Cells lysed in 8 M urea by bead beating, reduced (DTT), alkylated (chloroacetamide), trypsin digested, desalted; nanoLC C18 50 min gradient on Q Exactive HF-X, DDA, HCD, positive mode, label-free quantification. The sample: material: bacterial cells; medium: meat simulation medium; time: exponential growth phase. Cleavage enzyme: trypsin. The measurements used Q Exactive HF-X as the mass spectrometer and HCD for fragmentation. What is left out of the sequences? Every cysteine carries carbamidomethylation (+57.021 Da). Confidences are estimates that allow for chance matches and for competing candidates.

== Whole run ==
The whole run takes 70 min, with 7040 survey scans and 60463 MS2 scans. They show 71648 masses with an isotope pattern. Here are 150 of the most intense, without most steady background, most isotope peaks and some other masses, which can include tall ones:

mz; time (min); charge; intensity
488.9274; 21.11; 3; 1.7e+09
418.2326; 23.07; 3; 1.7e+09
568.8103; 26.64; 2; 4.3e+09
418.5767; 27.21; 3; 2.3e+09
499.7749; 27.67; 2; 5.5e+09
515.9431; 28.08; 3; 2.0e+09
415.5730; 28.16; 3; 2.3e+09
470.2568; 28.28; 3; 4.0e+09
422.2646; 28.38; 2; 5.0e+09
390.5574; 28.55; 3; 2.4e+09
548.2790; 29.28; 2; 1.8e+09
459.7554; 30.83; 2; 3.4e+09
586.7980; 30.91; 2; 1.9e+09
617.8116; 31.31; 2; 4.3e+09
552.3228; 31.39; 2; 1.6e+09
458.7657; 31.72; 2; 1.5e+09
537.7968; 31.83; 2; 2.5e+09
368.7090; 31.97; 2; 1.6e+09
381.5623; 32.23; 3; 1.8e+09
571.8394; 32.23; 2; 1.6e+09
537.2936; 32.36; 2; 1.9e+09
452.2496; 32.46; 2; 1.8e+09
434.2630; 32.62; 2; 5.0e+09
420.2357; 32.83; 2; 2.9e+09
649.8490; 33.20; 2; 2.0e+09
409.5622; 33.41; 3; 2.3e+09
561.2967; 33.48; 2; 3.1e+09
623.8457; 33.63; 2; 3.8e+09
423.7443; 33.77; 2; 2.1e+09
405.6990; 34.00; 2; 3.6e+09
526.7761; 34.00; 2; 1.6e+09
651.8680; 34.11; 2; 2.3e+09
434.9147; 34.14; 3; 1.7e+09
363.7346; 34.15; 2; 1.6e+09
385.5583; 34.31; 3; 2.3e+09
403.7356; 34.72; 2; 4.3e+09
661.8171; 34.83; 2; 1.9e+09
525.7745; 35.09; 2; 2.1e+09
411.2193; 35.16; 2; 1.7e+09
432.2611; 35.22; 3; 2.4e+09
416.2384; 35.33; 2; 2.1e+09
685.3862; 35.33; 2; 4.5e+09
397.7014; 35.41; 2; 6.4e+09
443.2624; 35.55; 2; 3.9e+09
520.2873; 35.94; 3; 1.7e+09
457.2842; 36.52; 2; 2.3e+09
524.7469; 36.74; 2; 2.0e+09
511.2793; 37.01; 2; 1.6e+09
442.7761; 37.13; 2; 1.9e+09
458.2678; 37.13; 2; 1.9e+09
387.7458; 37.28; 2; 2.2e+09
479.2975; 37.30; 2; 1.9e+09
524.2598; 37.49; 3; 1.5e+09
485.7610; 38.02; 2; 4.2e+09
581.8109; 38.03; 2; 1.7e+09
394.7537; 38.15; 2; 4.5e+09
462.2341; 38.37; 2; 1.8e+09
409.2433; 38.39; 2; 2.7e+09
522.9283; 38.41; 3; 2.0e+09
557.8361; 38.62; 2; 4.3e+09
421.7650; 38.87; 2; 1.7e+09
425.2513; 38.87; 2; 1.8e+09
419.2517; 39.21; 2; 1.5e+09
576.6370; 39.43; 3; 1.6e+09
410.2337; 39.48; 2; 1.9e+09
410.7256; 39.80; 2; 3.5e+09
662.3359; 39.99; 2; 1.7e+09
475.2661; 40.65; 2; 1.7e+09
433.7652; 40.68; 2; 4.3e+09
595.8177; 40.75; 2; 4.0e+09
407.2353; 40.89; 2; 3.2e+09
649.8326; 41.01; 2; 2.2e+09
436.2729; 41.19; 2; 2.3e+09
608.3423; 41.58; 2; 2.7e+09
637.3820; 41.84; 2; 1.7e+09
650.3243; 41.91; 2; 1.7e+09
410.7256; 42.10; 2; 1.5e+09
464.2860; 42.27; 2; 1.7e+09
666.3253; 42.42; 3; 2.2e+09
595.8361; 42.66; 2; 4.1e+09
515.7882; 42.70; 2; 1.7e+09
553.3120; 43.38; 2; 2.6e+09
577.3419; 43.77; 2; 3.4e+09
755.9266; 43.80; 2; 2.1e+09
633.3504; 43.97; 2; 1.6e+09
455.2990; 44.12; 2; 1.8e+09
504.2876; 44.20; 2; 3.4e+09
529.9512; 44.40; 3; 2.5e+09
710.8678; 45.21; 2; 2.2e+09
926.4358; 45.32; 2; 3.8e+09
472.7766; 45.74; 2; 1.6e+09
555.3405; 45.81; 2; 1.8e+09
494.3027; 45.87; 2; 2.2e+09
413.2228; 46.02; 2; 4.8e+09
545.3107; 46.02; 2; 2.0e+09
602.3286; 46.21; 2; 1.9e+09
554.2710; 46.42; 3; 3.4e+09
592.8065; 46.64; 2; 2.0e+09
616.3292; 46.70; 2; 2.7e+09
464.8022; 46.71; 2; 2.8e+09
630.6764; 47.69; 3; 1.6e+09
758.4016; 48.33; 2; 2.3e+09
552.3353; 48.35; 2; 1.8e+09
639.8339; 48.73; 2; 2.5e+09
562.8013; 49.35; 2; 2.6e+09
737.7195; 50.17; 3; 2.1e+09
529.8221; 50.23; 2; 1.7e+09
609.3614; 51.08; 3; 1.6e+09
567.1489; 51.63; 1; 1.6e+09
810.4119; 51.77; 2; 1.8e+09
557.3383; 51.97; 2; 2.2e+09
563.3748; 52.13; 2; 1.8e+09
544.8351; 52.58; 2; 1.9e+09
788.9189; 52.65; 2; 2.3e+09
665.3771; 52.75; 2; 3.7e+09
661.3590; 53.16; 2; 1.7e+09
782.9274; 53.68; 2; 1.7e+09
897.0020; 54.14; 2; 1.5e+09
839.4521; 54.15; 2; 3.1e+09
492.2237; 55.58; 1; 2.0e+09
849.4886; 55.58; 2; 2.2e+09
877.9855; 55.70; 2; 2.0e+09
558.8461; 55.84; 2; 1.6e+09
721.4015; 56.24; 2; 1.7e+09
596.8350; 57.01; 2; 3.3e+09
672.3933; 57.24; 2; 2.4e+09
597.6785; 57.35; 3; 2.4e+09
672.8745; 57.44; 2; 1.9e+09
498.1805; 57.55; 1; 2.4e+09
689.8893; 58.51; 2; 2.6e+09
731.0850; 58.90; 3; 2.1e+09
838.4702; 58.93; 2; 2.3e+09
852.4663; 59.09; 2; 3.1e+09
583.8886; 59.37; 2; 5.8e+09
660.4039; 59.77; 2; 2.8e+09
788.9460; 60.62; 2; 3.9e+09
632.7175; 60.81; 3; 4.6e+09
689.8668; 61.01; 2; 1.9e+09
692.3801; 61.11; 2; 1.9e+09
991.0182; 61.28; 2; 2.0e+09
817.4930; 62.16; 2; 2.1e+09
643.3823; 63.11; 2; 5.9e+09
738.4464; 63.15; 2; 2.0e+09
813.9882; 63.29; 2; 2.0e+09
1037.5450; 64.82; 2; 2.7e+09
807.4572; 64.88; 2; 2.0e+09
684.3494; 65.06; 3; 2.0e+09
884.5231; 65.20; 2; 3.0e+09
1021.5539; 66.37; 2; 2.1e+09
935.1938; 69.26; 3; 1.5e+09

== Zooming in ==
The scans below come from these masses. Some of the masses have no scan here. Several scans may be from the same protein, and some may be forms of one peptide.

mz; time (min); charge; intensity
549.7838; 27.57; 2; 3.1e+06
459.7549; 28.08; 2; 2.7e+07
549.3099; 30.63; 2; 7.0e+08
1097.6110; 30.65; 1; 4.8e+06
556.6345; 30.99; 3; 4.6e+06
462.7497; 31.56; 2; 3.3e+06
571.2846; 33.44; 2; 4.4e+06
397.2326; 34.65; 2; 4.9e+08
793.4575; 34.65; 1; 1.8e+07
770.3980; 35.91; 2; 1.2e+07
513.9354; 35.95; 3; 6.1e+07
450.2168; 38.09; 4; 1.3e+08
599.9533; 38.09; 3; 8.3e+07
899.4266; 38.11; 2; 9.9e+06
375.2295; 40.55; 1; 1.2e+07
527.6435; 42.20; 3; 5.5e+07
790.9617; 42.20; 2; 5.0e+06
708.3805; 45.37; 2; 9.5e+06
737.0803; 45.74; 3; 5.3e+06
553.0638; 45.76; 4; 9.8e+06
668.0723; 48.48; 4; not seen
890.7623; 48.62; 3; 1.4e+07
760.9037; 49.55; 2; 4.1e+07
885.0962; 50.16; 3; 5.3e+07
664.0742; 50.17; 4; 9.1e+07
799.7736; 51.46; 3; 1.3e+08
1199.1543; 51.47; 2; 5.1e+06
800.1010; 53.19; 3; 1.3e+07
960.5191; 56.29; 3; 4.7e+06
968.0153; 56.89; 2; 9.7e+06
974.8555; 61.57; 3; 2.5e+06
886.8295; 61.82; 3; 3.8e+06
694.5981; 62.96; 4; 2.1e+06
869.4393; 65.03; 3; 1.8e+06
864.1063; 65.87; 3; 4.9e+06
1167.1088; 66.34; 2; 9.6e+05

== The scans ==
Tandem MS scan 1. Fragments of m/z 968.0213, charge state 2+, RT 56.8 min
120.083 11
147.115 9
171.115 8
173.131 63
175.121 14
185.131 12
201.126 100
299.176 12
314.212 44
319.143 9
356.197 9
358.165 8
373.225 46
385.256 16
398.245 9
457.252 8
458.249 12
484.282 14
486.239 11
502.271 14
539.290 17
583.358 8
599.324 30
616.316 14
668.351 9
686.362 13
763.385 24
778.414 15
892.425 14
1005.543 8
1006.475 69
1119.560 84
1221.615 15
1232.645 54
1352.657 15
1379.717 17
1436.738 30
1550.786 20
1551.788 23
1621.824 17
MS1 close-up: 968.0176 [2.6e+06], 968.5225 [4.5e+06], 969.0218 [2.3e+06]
Peptide: TVIANGFIINEFNEPTR 0.99
From: Dihydroorotase (pyrC, A0A1D2LDK1)
Annotation:
175.12	y1
373.23	y3
502.27	y4
616.32	y5
763.39	y6
892.43	y7
1006.48	y8
1119.56	y9
1232.65	y10
1379.72	y11
1436.74	y12
1550.79	y13
1621.82	y14
201.13	b2
314.21	b3
356.20	y3-NH3
539.29	b6-NH3
686.36	b7-NH3
173.13	a2
185.13	IA internal
299.18	IAN internal
319.14	NGF internal
398.25	VIAN internal
120.08	immonium F
1551.79	y13 M+1
Probable second peptide in the scan: VALEAVMSEVQTQSDSLK, charge 2, m/z 968.01; its peaks: y1 147.12, b2 171.12, b5 484.28, b6 583.36, y9 1005.54, y11 1221.62, y12 1352.66

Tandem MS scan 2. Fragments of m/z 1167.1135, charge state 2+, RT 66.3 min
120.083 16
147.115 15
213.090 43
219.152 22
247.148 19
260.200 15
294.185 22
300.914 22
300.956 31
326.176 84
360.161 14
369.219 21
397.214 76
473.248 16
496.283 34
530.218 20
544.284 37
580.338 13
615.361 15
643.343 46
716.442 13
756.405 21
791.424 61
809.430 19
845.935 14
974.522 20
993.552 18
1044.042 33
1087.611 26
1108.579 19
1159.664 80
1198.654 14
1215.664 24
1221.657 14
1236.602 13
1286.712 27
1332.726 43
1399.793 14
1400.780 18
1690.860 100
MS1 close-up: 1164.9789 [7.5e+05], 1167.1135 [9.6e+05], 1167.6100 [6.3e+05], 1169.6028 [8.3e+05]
Peptide: VFPDLAPEDQIDALW[+15.9949]EAIFK 0.35
From: Aminopeptidase (CNY62_08700, A0A1D2LEI0), if the peptide is right
Annotation:
147.12	y1
294.19	y2
809.43	y6
993.55	y8
1108.58	y9
1221.66	y10
1690.86	y14
845.94	y14++
1044.04	y18++
247.15	b2
643.34	b6
791.42	y6-H2O
1332.73	y11-NH3
219.15	a2
615.36	a6
326.18	PDL internal
360.16	FPD internal
397.21	PDLA internal
473.25	FPDL internal
120.08	immonium F

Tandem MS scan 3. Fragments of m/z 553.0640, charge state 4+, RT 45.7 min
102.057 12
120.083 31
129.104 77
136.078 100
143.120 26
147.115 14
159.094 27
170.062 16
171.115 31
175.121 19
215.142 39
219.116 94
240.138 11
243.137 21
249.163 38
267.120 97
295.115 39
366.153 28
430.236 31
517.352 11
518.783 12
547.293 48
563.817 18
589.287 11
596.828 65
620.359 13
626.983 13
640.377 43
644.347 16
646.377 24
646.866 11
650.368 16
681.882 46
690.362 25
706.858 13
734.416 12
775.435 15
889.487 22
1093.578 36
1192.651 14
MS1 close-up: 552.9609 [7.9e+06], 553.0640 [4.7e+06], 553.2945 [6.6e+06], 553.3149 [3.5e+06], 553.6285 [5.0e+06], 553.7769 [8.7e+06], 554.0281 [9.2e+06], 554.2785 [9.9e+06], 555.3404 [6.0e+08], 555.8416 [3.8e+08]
Peptide: LEEEKIVEIGSDVKPLPGEK 0.90
From: Dihydroorotase (pyrC, A0A1D2LDK1)
Annotation:
147.12	y1
430.24	y4
640.38	y6
563.82	y11++
620.36	y12++
734.42	y14++
243.14	b2
129.10	y1-H2O
215.14	a2
102.06	immonium E

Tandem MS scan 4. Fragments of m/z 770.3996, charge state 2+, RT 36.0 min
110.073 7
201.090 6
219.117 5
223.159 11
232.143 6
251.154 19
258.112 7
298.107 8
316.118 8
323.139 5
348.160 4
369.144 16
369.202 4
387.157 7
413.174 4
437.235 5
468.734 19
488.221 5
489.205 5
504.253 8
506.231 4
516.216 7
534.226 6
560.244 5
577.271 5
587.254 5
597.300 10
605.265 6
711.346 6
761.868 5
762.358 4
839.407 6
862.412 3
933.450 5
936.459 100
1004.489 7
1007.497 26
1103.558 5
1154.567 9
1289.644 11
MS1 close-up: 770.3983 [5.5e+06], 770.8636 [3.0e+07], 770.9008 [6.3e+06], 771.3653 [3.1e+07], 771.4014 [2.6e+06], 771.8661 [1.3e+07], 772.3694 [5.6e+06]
Peptide: HLWVAAGSENAAGTR 0.90
From: Aminopeptidase (CNY62_08700, A0A1D2LEI0)
Annotation:
862.41	y9
933.45	y10
1004.49	y11
1103.56	y12
1289.64	y13
251.15	b2
437.24	b3
223.16	a2
110.07	immonium H
Probable second peptide in the scan: EGEAFAPGANPMHGR, charge 2, m/z 770.86; its peaks: y2 232.14, b3 316.12, y3 369.20, b4 387.16, b5 534.23, y5 597.30, b6 605.27, y6 711.35, y8 839.41, y9 936.46, y10 1007.50, y11 1154.57

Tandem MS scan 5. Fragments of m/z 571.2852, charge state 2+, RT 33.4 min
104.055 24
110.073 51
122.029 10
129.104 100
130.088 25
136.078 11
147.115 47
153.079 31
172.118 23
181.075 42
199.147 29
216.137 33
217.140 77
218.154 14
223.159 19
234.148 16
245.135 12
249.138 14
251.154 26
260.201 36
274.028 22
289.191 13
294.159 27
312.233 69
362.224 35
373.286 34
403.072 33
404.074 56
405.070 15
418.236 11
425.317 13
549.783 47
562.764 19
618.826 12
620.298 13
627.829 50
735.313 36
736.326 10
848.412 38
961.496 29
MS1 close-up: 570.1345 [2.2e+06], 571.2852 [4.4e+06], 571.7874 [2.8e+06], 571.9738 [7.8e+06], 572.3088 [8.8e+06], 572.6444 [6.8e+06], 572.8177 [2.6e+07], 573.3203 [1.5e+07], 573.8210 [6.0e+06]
Peptide: [+43.0058]-HLIDSDEAAK 0.90
From: Aminopeptidase (CNY62_08700, A0A1D2LEI0)
Annotation:
147.12	y1
218.15	y2
289.19	y3
418.24	y4
620.30	y6
848.41	y8
961.50	y9
181.08	b1
294.16	b2
129.10	y1-H2O
130.09	y1-NH3
153.08	a1
110.07	immonium H

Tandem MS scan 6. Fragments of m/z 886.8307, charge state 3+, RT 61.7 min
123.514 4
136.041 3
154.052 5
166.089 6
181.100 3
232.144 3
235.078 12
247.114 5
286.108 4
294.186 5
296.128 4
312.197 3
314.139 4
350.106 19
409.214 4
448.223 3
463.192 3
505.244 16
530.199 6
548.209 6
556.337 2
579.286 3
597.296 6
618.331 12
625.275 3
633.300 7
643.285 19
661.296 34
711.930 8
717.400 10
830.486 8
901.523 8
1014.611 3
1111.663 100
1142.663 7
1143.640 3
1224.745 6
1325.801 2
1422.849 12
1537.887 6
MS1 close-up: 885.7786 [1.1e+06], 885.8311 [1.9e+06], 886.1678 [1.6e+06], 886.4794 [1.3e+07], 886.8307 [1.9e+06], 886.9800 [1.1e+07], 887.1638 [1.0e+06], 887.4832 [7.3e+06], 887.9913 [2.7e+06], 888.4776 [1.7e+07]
Peptide: VM[+15.9949]QPFLQLAQSDKIAWTVLGAPTK 0.60
From: Aminopeptidase (CNY62_08700, A0A1D2LEI0), if the peptide is right
Annotation:
247.11	b2

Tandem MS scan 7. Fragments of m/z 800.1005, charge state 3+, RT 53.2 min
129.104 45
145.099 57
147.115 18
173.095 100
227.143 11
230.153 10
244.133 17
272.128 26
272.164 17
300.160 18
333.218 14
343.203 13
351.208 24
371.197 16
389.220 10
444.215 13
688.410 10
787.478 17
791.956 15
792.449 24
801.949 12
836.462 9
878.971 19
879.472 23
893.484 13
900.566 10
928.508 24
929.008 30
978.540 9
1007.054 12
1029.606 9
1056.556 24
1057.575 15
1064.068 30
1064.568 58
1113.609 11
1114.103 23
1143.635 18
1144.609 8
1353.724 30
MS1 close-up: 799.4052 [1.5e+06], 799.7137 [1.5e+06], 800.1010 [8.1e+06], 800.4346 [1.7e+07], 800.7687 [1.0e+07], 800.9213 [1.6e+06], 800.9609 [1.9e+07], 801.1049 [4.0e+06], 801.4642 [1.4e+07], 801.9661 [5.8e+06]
Peptide: TAVN[+0.9840]GVVSSTKPLSYGGTVIDGFK 0.80
From: Aminopeptidase (CNY62_08700, A0A1D2LEI0), if the peptide is right
Annotation:
147.12	y1
351.21	y3
836.46	y8
893.48	y9
1056.56	y10
1353.72	y13
878.97	y17++
928.51	y18++
1064.07	y21++
1113.61	y22++
173.10	b2
272.16	b3
444.22	b5
129.10	y1-H2O
145.10	a2
230.15	TK internal
272.13	VN[+0.9840]G internal
343.20	GVVS internal
371.20	VN[+0.9840]GV internal
879.47	y17++ M+1
929.01	y18++ M+1
1064.57	y21++ M+1
1114.10	y22++ M+1

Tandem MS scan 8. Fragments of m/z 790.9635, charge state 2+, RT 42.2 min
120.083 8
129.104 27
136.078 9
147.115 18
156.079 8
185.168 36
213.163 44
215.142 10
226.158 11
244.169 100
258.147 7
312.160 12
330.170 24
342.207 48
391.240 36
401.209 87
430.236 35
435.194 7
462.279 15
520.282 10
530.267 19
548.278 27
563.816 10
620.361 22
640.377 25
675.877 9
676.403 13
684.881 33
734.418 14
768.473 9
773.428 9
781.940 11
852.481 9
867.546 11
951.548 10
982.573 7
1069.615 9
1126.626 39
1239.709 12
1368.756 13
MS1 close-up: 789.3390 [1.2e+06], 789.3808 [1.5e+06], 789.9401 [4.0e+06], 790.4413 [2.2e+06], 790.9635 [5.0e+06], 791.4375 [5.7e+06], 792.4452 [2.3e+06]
Compared with scan 3, this peptide measures about 628.31 Da lighter. The peaks in common include that scan's y1, y4, y6, y11++, y12++ and y14++.
Peptide: IVEIGSDVKPLPGEK 0.99
From: Dihydroorotase (pyrC, A0A1D2LDK1)
Annotation:
147.12	y1
430.24	y4
640.38	y6
768.47	y7
867.55	y8
982.57	y9
1126.63	y11
563.82	y11++
1239.71	y12
620.36	y12++
1368.76	y13
684.88	y13++
734.42	y14++
213.16	b2
342.21	b3
129.10	y1-H2O
258.15	y2-H2O
675.88	y13-H2O++
185.17	a2
226.16	KP internal

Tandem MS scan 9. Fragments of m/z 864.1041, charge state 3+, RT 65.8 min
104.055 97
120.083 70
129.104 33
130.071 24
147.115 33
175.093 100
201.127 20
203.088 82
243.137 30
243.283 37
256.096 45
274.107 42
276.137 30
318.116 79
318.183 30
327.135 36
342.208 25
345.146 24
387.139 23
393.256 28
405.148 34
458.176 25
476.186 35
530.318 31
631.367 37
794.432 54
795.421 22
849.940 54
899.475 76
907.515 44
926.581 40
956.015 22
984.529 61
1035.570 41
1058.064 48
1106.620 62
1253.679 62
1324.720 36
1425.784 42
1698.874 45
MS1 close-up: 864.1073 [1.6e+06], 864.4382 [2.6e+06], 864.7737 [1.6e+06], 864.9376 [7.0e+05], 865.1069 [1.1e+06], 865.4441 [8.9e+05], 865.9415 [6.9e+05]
Peptide: MADSAFGIVGSETAFAQLYTHFVK 0.99
From: Dihydroorotase (pyrC, A0A1D2LDK1)
Annotation:
147.12	y1
393.26	y3
530.32	y4
631.37	y5
794.43	y6
907.52	y7
1035.57	y8
1106.62	y9
1253.68	y10
1324.72	y11
1425.78	y12
1698.87	y15
849.94	y15++
899.48	y16++
956.02	y17++
984.53	y18++
1058.06	y19++
203.09	b2
318.12	b3
405.15	b4
476.19	b5
129.10	y1-H2O
387.14	b4-H2O
458.18	b5-H2O
175.09	a2
256.10	ADS-H2O internal
274.11	ADS internal
276.14	AFG internal
318.18	FGI internal
345.15	ADSA internal
104.06	immonium M
120.08	immonium F

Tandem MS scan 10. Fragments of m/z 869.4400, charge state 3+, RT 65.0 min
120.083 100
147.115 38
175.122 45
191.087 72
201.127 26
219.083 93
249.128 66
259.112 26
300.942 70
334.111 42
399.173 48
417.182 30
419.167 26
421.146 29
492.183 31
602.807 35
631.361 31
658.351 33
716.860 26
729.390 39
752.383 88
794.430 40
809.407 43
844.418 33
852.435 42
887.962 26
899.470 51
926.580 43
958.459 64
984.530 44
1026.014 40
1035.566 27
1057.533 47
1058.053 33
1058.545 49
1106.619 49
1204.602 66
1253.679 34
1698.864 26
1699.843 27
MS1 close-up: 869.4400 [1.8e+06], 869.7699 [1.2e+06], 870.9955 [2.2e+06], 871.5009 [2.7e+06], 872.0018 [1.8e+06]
Relative to scan 9, this peptide measures about 16.01 Da heavier. The peaks in common include that scan's y6, y8, y9, y10, y15, y16++, y18++ and y19++. Moved by the same mass: that scan's b4 to 421.15, b5 to 492.18.
Peptide: M[+15.9949]ADSAFGIVGSETAFAQLYTHFVK 0.99
From: Dihydroorotase (pyrC, A0A1D2LDK1)
Annotation:
147.12	y1
631.36	y5
794.43	y6
1035.57	y8
1106.62	y9
1253.68	y10
1698.86	y15
899.47	y16++
984.53	y18++
1058.05	y19++
219.08	b2
334.11	b3
421.15	b4
492.18	b5
191.09	a2
120.08	immonium F

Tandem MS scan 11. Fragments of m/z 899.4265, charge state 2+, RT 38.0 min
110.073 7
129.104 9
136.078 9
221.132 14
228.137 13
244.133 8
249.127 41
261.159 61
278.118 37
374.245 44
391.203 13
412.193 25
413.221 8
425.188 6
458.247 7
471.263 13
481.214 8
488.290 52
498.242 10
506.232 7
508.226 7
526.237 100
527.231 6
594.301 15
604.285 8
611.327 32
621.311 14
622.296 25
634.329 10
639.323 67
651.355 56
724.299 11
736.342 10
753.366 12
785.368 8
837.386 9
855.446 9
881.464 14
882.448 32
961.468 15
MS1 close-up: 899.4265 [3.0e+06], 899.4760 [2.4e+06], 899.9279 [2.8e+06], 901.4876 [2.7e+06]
Peptide: LDNEDHIGAWYAHEK 0.90
From: Aminopeptidase (CNY62_08700, A0A1D2LEI0)
Annotation:
413.22	y3
961.47	y8
785.37	y13++
724.30	b6
837.39	b7
129.10	y1-H2O
110.07	immonium H
136.08	immonium Y

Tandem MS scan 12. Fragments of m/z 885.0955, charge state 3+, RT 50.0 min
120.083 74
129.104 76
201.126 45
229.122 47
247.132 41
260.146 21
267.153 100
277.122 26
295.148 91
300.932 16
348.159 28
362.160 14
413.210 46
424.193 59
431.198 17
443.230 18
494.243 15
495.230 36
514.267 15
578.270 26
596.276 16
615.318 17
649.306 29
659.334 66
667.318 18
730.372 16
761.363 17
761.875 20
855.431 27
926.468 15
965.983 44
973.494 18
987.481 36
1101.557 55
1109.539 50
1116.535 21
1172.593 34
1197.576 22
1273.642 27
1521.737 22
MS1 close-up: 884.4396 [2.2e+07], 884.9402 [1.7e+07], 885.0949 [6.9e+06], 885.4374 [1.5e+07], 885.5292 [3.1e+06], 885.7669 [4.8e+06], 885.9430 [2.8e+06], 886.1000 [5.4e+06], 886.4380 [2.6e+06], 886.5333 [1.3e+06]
Peptide: MKYDNAPLSIFEQEPTHYANER 0.60
From: Aminopeptidase (CNY62_08700, A0A1D2LEI0), if the peptide is right
Annotation:
987.48	y8
494.24	y8++
1116.54	y9
965.98	y16++
1197.58	y20++
260.15	b2
1109.54	b19-H2O++
120.08	immonium F
Probable second peptide in the scan: FFEATAGADKAPTVDLD, charge 2, m/z 884.44; its peaks: y2 247.13, b2 295.15, y3 362.16, b3 424.19, b4 495.23, b5 596.28, y6 659.33, b6 667.32, y7 730.37, y9 973.49, y11 1101.56, y12 1172.59, y13 1273.64, b15 1521.74

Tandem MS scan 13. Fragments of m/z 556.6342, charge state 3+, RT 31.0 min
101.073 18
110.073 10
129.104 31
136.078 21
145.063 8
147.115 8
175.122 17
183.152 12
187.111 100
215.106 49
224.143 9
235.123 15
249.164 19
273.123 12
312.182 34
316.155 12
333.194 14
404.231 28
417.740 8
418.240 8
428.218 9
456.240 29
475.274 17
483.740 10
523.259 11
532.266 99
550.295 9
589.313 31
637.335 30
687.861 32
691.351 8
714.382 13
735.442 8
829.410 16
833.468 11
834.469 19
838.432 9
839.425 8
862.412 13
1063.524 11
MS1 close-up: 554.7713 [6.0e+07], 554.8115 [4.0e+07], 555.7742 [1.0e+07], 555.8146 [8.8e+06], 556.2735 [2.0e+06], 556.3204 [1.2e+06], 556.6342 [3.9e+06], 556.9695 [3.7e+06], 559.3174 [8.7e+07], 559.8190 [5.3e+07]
Peptide: KHLWVAAGSENAAGTR 0.90
From: Aminopeptidase (CNY62_08700, A0A1D2LEI0)
Annotation:
175.12	y1
333.19	y3
404.23	y4
475.27	y5
589.31	y6
862.41	y9
735.44	b6
687.86	b14-H2O++
110.07	immonium H

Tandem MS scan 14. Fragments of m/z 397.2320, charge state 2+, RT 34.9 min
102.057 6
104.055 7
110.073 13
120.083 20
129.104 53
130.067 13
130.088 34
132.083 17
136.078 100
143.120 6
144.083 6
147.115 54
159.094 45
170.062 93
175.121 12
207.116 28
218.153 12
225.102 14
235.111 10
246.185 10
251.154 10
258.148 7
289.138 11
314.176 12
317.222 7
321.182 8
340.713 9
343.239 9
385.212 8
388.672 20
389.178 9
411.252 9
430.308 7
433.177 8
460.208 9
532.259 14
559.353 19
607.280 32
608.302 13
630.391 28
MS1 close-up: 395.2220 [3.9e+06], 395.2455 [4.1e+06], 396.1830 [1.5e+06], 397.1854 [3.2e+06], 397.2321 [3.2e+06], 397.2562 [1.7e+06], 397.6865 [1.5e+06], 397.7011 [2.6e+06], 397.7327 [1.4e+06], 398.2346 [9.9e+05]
Peptide: YAELAVK 0.99
From: Aminopeptidase (CNY62_08700, A0A1D2LEI0)
Annotation:
147.12	y1
246.19	y2
317.22	y3
430.31	y4
559.35	y5
630.39	y6
235.11	b2
129.10	y1-H2O
130.09	y1-NH3
207.12	a2
314.18	AEL internal
385.21	AELA internal
102.06	immonium E
136.08	immonium Y

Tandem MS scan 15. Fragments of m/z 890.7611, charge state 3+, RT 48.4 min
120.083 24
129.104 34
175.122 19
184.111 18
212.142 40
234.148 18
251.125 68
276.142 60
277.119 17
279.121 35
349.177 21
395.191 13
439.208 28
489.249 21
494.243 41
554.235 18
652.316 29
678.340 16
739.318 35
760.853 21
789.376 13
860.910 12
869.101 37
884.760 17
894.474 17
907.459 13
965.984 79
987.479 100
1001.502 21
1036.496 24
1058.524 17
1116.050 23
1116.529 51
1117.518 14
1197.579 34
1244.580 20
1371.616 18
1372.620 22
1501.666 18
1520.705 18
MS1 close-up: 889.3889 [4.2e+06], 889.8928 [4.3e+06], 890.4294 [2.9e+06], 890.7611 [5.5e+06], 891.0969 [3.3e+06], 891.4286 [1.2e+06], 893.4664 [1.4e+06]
Peptide: M[+15.9949]KYDNAPLSIFEQEPTHYANER isolated at M+1 0.99
From: Aminopeptidase (CNY62_08700, A0A1D2LEI0)
Annotation:
175.12	y1
489.25	y4
652.32	y5
789.38	y6
395.19	y6++
987.48	y8
494.24	y8++
1116.53	y9
1244.58	y10
1520.71	y12
760.85	y12++
860.91	y14++
965.98	y16++
1001.50	y17++
1058.52	y18++
1197.58	y20++
276.14	b2
439.21	b3
554.24	b4
739.32	b6
1036.50	b9
212.14	b2-CH4SO
869.10	p-CH4SO+++
884.76	p-NH3+++
120.08	immonium F

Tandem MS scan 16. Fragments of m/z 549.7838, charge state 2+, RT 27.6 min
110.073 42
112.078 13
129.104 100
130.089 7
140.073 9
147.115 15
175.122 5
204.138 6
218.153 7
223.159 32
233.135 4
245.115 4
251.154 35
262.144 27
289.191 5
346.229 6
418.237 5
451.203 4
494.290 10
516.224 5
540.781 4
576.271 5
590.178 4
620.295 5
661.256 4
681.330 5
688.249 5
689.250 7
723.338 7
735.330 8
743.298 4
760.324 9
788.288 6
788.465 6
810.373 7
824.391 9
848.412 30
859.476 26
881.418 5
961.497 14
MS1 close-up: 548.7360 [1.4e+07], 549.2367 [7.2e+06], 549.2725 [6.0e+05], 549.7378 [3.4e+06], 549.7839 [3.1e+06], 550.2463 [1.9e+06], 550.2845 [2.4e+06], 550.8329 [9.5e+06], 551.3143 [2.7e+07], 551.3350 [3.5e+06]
Compared with scan 5, this peptide measures about 43.00 Da lighter. Shared peaks include scan 5's y1, y2, y3, y4, y6, y8 and y9. Moved by the same mass: that scan's b2 to 251.15.
Peptide: HLIDSDEAAK 0.99
From: Aminopeptidase (CNY62_08700, A0A1D2LEI0)
Annotation:
147.12	y1
218.15	y2
289.19	y3
418.24	y4
620.30	y6
735.33	y7
848.41	y8
961.50	y9
251.15	b2
681.33	b6
810.37	b7
881.42	b8
129.10	y1-H2O
130.09	y1-NH3
346.23	b3-H2O
223.16	a2
540.78	p-H2O++
110.07	immonium H

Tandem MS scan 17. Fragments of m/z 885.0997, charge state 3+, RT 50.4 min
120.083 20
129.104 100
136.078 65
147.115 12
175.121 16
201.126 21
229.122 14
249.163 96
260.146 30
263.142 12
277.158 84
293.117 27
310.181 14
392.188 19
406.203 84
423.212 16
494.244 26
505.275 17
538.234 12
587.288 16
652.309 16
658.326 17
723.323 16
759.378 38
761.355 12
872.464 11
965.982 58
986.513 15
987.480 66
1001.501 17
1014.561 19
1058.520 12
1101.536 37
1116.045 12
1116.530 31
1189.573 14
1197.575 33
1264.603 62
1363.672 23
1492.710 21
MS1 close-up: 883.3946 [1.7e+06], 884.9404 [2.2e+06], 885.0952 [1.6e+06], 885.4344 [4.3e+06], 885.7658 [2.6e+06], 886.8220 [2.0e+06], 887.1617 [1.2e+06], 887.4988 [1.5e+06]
Peptide: MKYDNAPLSIFEQEPTHYANER 0.90
From: Aminopeptidase (CNY62_08700, A0A1D2LEI0)
Annotation:
175.12	y1
652.31	y5
987.48	y8
494.24	y8++
1116.53	y9
965.98	y16++
1001.50	y17++
1058.52	y18++
1116.05	y19++
1197.58	y20++
260.15	b2
423.21	b3
538.23	b4
723.32	b6
120.08	immonium F
136.08	immonium Y

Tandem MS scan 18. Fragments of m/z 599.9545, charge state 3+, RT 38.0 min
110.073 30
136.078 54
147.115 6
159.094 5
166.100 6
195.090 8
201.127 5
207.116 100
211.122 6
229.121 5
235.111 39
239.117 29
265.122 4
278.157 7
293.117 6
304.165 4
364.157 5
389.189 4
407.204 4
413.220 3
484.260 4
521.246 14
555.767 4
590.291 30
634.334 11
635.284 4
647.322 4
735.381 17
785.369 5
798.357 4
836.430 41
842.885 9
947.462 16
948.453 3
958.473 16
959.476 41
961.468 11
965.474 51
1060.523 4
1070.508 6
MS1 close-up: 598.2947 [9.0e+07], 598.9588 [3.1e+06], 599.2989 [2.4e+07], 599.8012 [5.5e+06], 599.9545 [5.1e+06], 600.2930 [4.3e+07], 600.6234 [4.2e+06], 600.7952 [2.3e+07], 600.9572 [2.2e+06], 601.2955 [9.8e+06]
Same neutral mass as scan 11, in a different charge state and at about the same time. Recurring here: scan 11's y3, y8 and y13++.
Peptide: LDNEDHIGAWYAHEK 0.99
From: Aminopeptidase (CNY62_08700, A0A1D2LEI0)
Annotation:
147.12	y1
413.22	y3
207.12	y3++
484.26	y4
647.32	y5
961.47	y8
785.37	y13++
842.89	y14++
229.12	b2
201.13	a2
110.07	immonium H
136.08	immonium Y
159.09	immonium W
Probable second peptide in the scan: AYETTLNEMK, charge 2, m/z 600.29; its peaks: b2 235.11, y2 278.16, b3 364.16, y3 407.20, y4 521.25, y5 634.33, y6 735.38, y7 836.43, y8 965.47

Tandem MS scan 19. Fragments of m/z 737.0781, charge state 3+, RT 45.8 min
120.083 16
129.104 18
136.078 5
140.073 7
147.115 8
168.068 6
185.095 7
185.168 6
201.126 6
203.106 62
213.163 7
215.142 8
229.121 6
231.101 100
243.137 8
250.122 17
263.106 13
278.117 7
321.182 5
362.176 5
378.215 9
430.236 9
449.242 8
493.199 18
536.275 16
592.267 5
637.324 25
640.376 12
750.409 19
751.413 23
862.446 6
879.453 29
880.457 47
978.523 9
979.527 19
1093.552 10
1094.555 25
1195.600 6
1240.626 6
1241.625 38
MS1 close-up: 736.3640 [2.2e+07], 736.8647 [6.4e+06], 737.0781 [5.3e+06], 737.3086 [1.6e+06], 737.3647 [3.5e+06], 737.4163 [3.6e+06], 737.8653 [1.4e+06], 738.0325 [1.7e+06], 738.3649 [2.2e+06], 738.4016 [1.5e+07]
The same neutral mass as scan 3, in a different charge state and at about the same time. Shared peaks include scan 3's b2, y1, y4 and y6.
Peptide: LEEEKIVEIGSDVKPLPGEK 0.60
From: Dihydroorotase (pyrC, A0A1D2LDK1), if the peptide is right
Annotation:
147.12	y1
430.24	y4
640.38	y6
243.14	b2
215.14	a2

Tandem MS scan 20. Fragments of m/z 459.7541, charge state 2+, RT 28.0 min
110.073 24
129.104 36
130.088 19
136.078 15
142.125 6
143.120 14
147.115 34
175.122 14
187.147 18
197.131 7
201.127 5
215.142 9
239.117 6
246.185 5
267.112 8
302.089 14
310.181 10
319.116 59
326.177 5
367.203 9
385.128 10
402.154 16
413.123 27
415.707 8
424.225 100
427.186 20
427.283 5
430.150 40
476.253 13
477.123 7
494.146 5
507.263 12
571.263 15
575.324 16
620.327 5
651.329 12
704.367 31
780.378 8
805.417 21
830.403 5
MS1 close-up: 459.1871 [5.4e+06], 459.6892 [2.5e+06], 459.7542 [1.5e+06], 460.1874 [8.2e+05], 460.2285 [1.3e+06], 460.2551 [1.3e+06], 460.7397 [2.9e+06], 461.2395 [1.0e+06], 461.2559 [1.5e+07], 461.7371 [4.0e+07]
Peptide: ITEVTAER 0.95
From: Aminopeptidase (CNY62_08700, A0A1D2LEI0)
Annotation:
175.12	y1
476.25	y4
575.32	y5
704.37	y6
805.42	y7
215.14	b2
197.13	b2-H2O
326.18	b3-H2O
187.15	a2

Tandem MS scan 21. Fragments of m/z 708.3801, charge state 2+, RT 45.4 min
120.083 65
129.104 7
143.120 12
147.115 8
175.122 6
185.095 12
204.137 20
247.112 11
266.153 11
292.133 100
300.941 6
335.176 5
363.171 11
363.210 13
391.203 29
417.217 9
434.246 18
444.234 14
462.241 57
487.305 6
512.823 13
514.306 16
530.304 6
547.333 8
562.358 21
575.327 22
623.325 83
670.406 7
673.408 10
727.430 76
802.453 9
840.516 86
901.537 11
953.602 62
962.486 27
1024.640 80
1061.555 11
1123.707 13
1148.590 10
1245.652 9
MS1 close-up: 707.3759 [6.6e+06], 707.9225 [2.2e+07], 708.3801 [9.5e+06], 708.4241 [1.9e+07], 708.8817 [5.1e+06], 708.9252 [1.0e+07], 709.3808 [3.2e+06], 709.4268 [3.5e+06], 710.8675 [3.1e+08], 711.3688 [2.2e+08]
Peptide: GIPSVCESVQIAR 0.99
From: Dihydroorotase (pyrC, A0A1D2LDK1)
Annotation:
175.12	y1
487.31	y4
673.41	y6
802.45	y7
962.49	y8
1061.56	y9
1148.59	y10
1245.65	y11
623.33	y11++
143.12	a2

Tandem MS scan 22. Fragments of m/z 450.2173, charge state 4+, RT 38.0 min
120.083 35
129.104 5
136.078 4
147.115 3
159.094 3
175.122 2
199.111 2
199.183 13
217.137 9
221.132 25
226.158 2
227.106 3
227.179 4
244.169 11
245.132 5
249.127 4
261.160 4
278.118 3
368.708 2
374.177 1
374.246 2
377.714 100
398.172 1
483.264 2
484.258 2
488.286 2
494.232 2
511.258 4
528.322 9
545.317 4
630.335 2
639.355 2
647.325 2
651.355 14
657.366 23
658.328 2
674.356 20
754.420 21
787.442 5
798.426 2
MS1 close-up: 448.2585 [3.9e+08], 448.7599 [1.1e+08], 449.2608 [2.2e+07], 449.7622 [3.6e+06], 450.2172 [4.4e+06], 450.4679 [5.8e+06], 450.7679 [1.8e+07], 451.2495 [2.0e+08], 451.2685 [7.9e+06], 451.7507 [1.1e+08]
The same neutral mass as scan 18, in a different charge state and at about the same time. Shared peaks include scan 18's y1, y4 and y5.
Peptide: LDNEDHIGAWYAHEK 0.60
From: Aminopeptidase (CNY62_08700, A0A1D2LEI0), if the peptide is right
Annotation:
147.12	y1
484.26	y4
647.33	y5
136.08	immonium Y
159.09	immonium W

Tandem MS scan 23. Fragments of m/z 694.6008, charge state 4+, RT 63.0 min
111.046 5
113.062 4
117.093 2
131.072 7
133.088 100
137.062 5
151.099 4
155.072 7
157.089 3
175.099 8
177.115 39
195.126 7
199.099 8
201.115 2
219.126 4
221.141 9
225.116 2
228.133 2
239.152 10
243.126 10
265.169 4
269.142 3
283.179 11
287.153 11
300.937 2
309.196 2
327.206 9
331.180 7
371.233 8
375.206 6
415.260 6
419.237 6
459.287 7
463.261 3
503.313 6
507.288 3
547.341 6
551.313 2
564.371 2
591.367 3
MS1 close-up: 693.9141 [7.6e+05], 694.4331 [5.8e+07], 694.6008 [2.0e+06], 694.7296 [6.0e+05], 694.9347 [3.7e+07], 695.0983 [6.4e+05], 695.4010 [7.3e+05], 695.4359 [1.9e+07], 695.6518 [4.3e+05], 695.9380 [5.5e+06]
Peptide: unknown

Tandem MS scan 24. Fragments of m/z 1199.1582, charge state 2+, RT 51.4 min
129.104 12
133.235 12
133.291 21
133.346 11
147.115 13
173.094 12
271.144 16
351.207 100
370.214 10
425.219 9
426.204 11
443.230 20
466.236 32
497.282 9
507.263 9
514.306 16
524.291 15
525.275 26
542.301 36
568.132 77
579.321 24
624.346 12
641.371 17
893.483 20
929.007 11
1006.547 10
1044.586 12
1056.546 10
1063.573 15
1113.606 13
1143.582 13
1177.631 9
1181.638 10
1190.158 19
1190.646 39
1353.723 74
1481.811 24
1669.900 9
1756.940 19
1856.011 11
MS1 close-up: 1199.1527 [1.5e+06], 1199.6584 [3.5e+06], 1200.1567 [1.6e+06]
Peptide: TAVNGVVSSTKPLSYGGTVIDGFK 0.99
From: Aminopeptidase (CNY62_08700, A0A1D2LEI0)
Annotation:
147.12	y1
351.21	y3
466.24	y4
579.32	y5
893.48	y9
1056.55	y10
1143.58	y11
1353.72	y13
1481.81	y14
1669.90	y16
1756.94	y17
1856.01	y18
1006.55	y20++
1063.57	y21++
173.09	b2
443.23	b5
542.30	b6
641.37	b7
1044.59	b11
129.10	y1-H2O
425.22	b5-H2O
426.20	b5-NH3
524.29	b6-H2O
525.28	b6-NH3
624.35	b7-NH3
514.31	a6
1190.16	p-H2O++
1190.65	p-NH3++
271.14	VNG internal
370.21	VNGV internal

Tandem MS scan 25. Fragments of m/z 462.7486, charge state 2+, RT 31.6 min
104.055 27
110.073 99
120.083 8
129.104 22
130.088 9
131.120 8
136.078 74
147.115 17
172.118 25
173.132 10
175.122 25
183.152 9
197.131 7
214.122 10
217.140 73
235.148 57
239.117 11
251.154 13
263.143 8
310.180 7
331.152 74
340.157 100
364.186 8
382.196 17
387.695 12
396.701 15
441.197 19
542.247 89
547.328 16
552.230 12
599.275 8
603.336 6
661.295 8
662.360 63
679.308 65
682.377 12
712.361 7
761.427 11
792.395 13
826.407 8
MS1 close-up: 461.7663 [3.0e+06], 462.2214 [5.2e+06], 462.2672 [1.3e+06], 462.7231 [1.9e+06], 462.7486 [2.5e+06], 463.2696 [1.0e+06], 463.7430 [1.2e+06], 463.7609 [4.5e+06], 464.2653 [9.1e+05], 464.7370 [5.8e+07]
Peptide: YVDSTLAR 0.98
From: Aminopeptidase (CNY62_08700, A0A1D2LEI0)
Annotation:
175.12	y1
547.33	y5
761.43	y7
263.14	b2
235.15	a2
136.08	immonium Y

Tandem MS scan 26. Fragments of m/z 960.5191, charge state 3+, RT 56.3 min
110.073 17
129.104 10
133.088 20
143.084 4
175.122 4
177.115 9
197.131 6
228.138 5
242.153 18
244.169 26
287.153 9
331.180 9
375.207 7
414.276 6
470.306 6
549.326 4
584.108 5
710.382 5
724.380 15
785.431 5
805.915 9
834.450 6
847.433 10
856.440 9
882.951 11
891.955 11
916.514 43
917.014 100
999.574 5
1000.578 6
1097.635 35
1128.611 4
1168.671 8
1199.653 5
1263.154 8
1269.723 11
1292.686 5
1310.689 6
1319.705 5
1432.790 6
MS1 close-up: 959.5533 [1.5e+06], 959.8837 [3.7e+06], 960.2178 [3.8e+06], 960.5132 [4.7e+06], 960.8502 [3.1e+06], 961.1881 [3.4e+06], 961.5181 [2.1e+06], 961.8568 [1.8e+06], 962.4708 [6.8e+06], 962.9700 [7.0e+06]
Peptide: AAVLNDLHFESLHYTAPGTDLTVGLPK 0.90
From: Aminopeptidase (CNY62_08700, A0A1D2LEI0)
Annotation:
244.17	y2
414.28	y4
1000.58	y10
1097.64	y11
549.33	y11++
1168.67	y12
1269.72	y13
1432.79	y14
785.43	y15++
1263.15	y23++
1319.71	y24++
143.08	b2
242.15	b3
834.45	b8
1310.69	b12
724.38	b13++
805.92	b14++
856.44	b15++
891.96	b16++
129.10	y1-H2O
1292.69	b12-H2O
847.43	b15-H2O++
882.95	b16-H2O++
228.14	LN internal
110.07	immonium H

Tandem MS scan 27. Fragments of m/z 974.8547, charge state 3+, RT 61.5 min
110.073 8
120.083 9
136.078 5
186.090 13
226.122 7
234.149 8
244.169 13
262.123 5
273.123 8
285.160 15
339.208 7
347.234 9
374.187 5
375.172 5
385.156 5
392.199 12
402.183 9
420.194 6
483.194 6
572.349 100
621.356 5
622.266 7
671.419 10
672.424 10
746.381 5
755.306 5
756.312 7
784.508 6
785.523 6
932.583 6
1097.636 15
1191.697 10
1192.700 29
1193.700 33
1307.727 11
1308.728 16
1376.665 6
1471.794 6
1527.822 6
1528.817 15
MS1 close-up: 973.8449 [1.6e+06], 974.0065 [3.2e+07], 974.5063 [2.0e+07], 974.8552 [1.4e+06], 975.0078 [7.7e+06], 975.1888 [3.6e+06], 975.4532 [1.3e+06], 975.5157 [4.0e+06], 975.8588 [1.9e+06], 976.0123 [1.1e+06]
Peptide: [+43.0058]-AAVLNDLHFESLHYTAPGTDLTVGLPK 0.30
From: Aminopeptidase (CNY62_08700, A0A1D2LEI0), if the peptide is right
Annotation:
244.17	y2
1097.64	y11
186.09	b2
285.16	b3
110.07	immonium H
120.08	immonium F
136.08	immonium Y

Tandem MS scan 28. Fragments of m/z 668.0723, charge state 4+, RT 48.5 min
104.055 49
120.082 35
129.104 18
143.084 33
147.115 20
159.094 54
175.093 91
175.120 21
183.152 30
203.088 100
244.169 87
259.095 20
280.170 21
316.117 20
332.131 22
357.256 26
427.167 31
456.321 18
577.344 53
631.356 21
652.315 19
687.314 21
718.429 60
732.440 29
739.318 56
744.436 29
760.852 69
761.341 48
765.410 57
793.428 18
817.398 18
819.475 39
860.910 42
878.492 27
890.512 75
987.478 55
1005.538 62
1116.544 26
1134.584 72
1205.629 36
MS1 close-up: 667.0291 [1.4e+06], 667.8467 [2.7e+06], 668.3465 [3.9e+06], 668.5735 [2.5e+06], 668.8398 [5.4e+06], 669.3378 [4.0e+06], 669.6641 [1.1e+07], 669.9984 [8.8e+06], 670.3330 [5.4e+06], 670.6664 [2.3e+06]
Relative to scan 17, this peptide measures about 15.98 Da heavier. Shared peaks include that scan's y1, y5 and y8. Moved by the same mass: that scan's b6 to 739.32.
Peptide: M[+15.9949]KYDNAPLSIFEQEPTHYANER 0.90
From: Aminopeptidase (CNY62_08700, A0A1D2LEI0)
Annotation:
175.12	y1
652.32	y5
987.48	y8
687.31	y11++
760.85	y12++
817.40	y13++
860.91	y14++
739.32	b6
104.06	immonium M
120.08	immonium F
Probable second peptide in the scan: MAEDGTFEVLPK, charge 2, m/z 668.84; its peaks: y1 147.12, b2 203.09, y2 244.17, b3 332.13, y3 357.26, y4 456.32, y6 732.44, y8 890.51, y9 1005.54, y10 1134.58, y11 1205.63

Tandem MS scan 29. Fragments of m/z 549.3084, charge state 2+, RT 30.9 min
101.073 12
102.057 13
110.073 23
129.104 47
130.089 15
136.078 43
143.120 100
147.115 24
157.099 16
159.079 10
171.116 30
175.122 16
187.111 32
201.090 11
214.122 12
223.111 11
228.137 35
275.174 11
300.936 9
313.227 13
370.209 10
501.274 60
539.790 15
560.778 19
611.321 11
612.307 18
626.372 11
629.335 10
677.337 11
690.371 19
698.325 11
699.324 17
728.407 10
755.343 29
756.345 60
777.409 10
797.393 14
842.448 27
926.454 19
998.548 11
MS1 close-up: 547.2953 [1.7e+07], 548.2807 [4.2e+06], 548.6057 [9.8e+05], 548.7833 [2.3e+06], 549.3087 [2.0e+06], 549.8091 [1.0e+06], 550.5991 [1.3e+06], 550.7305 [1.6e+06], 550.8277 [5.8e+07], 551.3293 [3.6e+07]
Peptide: VGVNVQPEQK 0.99
From: Aminopeptidase (CNY62_08700, A0A1D2LEI0)
Annotation:
147.12	y1
275.17	y2
501.27	y4
629.34	y5
728.41	y6
842.45	y7
998.55	y9
157.10	b2
130.09	y1-NH3
611.32	y5-H2O
612.31	y5-NH3
129.10	a2
101.07	immonium Q
102.06	immonium E

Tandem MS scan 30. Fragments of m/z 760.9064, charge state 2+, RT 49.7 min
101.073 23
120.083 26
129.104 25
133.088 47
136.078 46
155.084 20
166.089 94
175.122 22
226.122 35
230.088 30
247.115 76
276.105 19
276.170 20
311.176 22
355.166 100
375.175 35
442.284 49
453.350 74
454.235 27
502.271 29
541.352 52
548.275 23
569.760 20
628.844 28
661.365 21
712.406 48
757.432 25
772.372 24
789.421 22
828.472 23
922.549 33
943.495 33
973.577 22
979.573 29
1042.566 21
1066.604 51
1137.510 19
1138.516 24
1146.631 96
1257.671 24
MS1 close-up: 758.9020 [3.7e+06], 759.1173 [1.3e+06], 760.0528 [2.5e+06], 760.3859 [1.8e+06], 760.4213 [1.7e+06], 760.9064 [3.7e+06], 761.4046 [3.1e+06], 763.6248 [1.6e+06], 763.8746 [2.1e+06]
Peptide: VM[+15.9949]QPFLQLAQSDK 0.90
From: Aminopeptidase (CNY62_08700, A0A1D2LEI0)
Annotation:
548.28	y5
661.37	y6
789.42	y7
1146.63	y10
247.12	b2
375.18	b3
129.10	y1-H2O
1257.67	y11-NH3
628.84	y11-H2O++
311.18	b3-CH4SO
101.07	immonium Q
120.08	immonium F

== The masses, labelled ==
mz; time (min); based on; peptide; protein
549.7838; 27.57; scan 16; HLIDSDEAAK; Aminopeptidase (A0A1D2LEI0)
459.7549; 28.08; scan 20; ITEVTAER; Aminopeptidase (A0A1D2LEI0)
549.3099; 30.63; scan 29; VGVNVQPEQK; Aminopeptidase (A0A1D2LEI0)
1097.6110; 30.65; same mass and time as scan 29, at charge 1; VGVNVQPEQK; Aminopeptidase (A0A1D2LEI0)
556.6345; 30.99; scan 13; KHLWVAAGSENAAGTR; Aminopeptidase (A0A1D2LEI0)
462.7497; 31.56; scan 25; YVDSTLAR; Aminopeptidase (A0A1D2LEI0)
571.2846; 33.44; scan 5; [+43.0058]-HLIDSDEAAK; Aminopeptidase (A0A1D2LEI0)
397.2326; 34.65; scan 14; YAELAVK; Aminopeptidase (A0A1D2LEI0)
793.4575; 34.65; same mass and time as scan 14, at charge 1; YAELAVK; Aminopeptidase (A0A1D2LEI0)
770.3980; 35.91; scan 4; HLWVAAGSENAAGTR; Aminopeptidase (A0A1D2LEI0)
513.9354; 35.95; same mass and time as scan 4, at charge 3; HLWVAAGSENAAGTR; Aminopeptidase (A0A1D2LEI0)
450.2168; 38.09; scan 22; LDNEDHIGAWYAHEK (uncertain); Aminopeptidase (A0A1D2LEI0), if the peptide is right
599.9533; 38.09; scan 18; LDNEDHIGAWYAHEK; Aminopeptidase (A0A1D2LEI0)
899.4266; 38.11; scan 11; LDNEDHIGAWYAHEK; Aminopeptidase (A0A1D2LEI0)
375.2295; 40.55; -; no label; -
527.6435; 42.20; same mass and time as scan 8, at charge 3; IVEIGSDVKPLPGEK; pyrC
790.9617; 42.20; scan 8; IVEIGSDVKPLPGEK; pyrC
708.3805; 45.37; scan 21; GIPSVCESVQIAR; pyrC
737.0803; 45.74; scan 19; LEEEKIVEIGSDVKPLPGEK (uncertain); pyrC, if the peptide is right
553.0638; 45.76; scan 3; LEEEKIVEIGSDVKPLPGEK; pyrC
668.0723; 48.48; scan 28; M[+15.9949]KYDNAPLSIFEQEPTHYANER; Aminopeptidase (A0A1D2LEI0)
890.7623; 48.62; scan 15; M[+15.9949]KYDNAPLSIFEQEPTHYANER isolated at M+1; Aminopeptidase (A0A1D2LEI0)
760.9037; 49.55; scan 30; VM[+15.9949]QPFLQLAQSDK; Aminopeptidase (A0A1D2LEI0)
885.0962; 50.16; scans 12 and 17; MKYDNAPLSIFEQEPTHYANER; Aminopeptidase (A0A1D2LEI0)
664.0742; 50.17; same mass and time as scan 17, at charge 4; MKYDNAPLSIFEQEPTHYANER; Aminopeptidase (A0A1D2LEI0)
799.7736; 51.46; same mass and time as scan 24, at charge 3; TAVNGVVSSTKPLSYGGTVIDGFK; Aminopeptidase (A0A1D2LEI0)
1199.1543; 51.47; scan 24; TAVNGVVSSTKPLSYGGTVIDGFK; Aminopeptidase (A0A1D2LEI0)
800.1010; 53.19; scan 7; TAVN[+0.9840]GVVSSTKPLSYGGTVIDGFK (uncertain); Aminopeptidase (A0A1D2LEI0), if the peptide is right
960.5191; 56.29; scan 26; AAVLNDLHFESLHYTAPGTDLTVGLPK; Aminopeptidase (A0A1D2LEI0)
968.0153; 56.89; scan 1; TVIANGFIINEFNEPTR; pyrC
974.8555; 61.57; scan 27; [+43.0058]-AAVLNDLHFESLHYTAPGTDLTVGLPK (only a guess); Aminopeptidase (A0A1D2LEI0), if the peptide is right
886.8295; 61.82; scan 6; VM[+15.9949]QPFLQLAQSDKIAWTVLGAPTK (uncertain); Aminopeptidase (A0A1D2LEI0), if the peptide is right
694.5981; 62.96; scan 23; no label; -
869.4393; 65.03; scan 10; M[+15.9949]ADSAFGIVGSETAFAQLYTHFVK; pyrC
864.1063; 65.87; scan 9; MADSAFGIVGSETAFAQLYTHFVK; pyrC
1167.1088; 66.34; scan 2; VFPDLAPEDQIDALW[+15.9949]EAIFK (only a guess); Aminopeptidase (A0A1D2LEI0), if the peptide is right

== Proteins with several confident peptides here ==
- Scans 1, 3, 8, 9, 10 and 21: 5 peptides of Dihydroorotase (pyrC, A0A1D2LDK1). These scans cover residues 2-18, 23-42, 207-219 and 321-344 of its 428 residues. Scan 19 may belong here too.
- Scans 4, 5, 11, 13, 14, 15, 16, 17, 18, 20, 24, 25, 26, 28, 29 and 30: 12 peptides of Aminopeptidase (CNY62_08700, A0A1D2LEI0). These scans cover residues 11-27, 59-88, 127-139, 179-193, 199-241, 258-281, 289-296 and 303-312 of its 410 residues. Scans 2, 6, 7, 12, 22 and 27 may belong here too.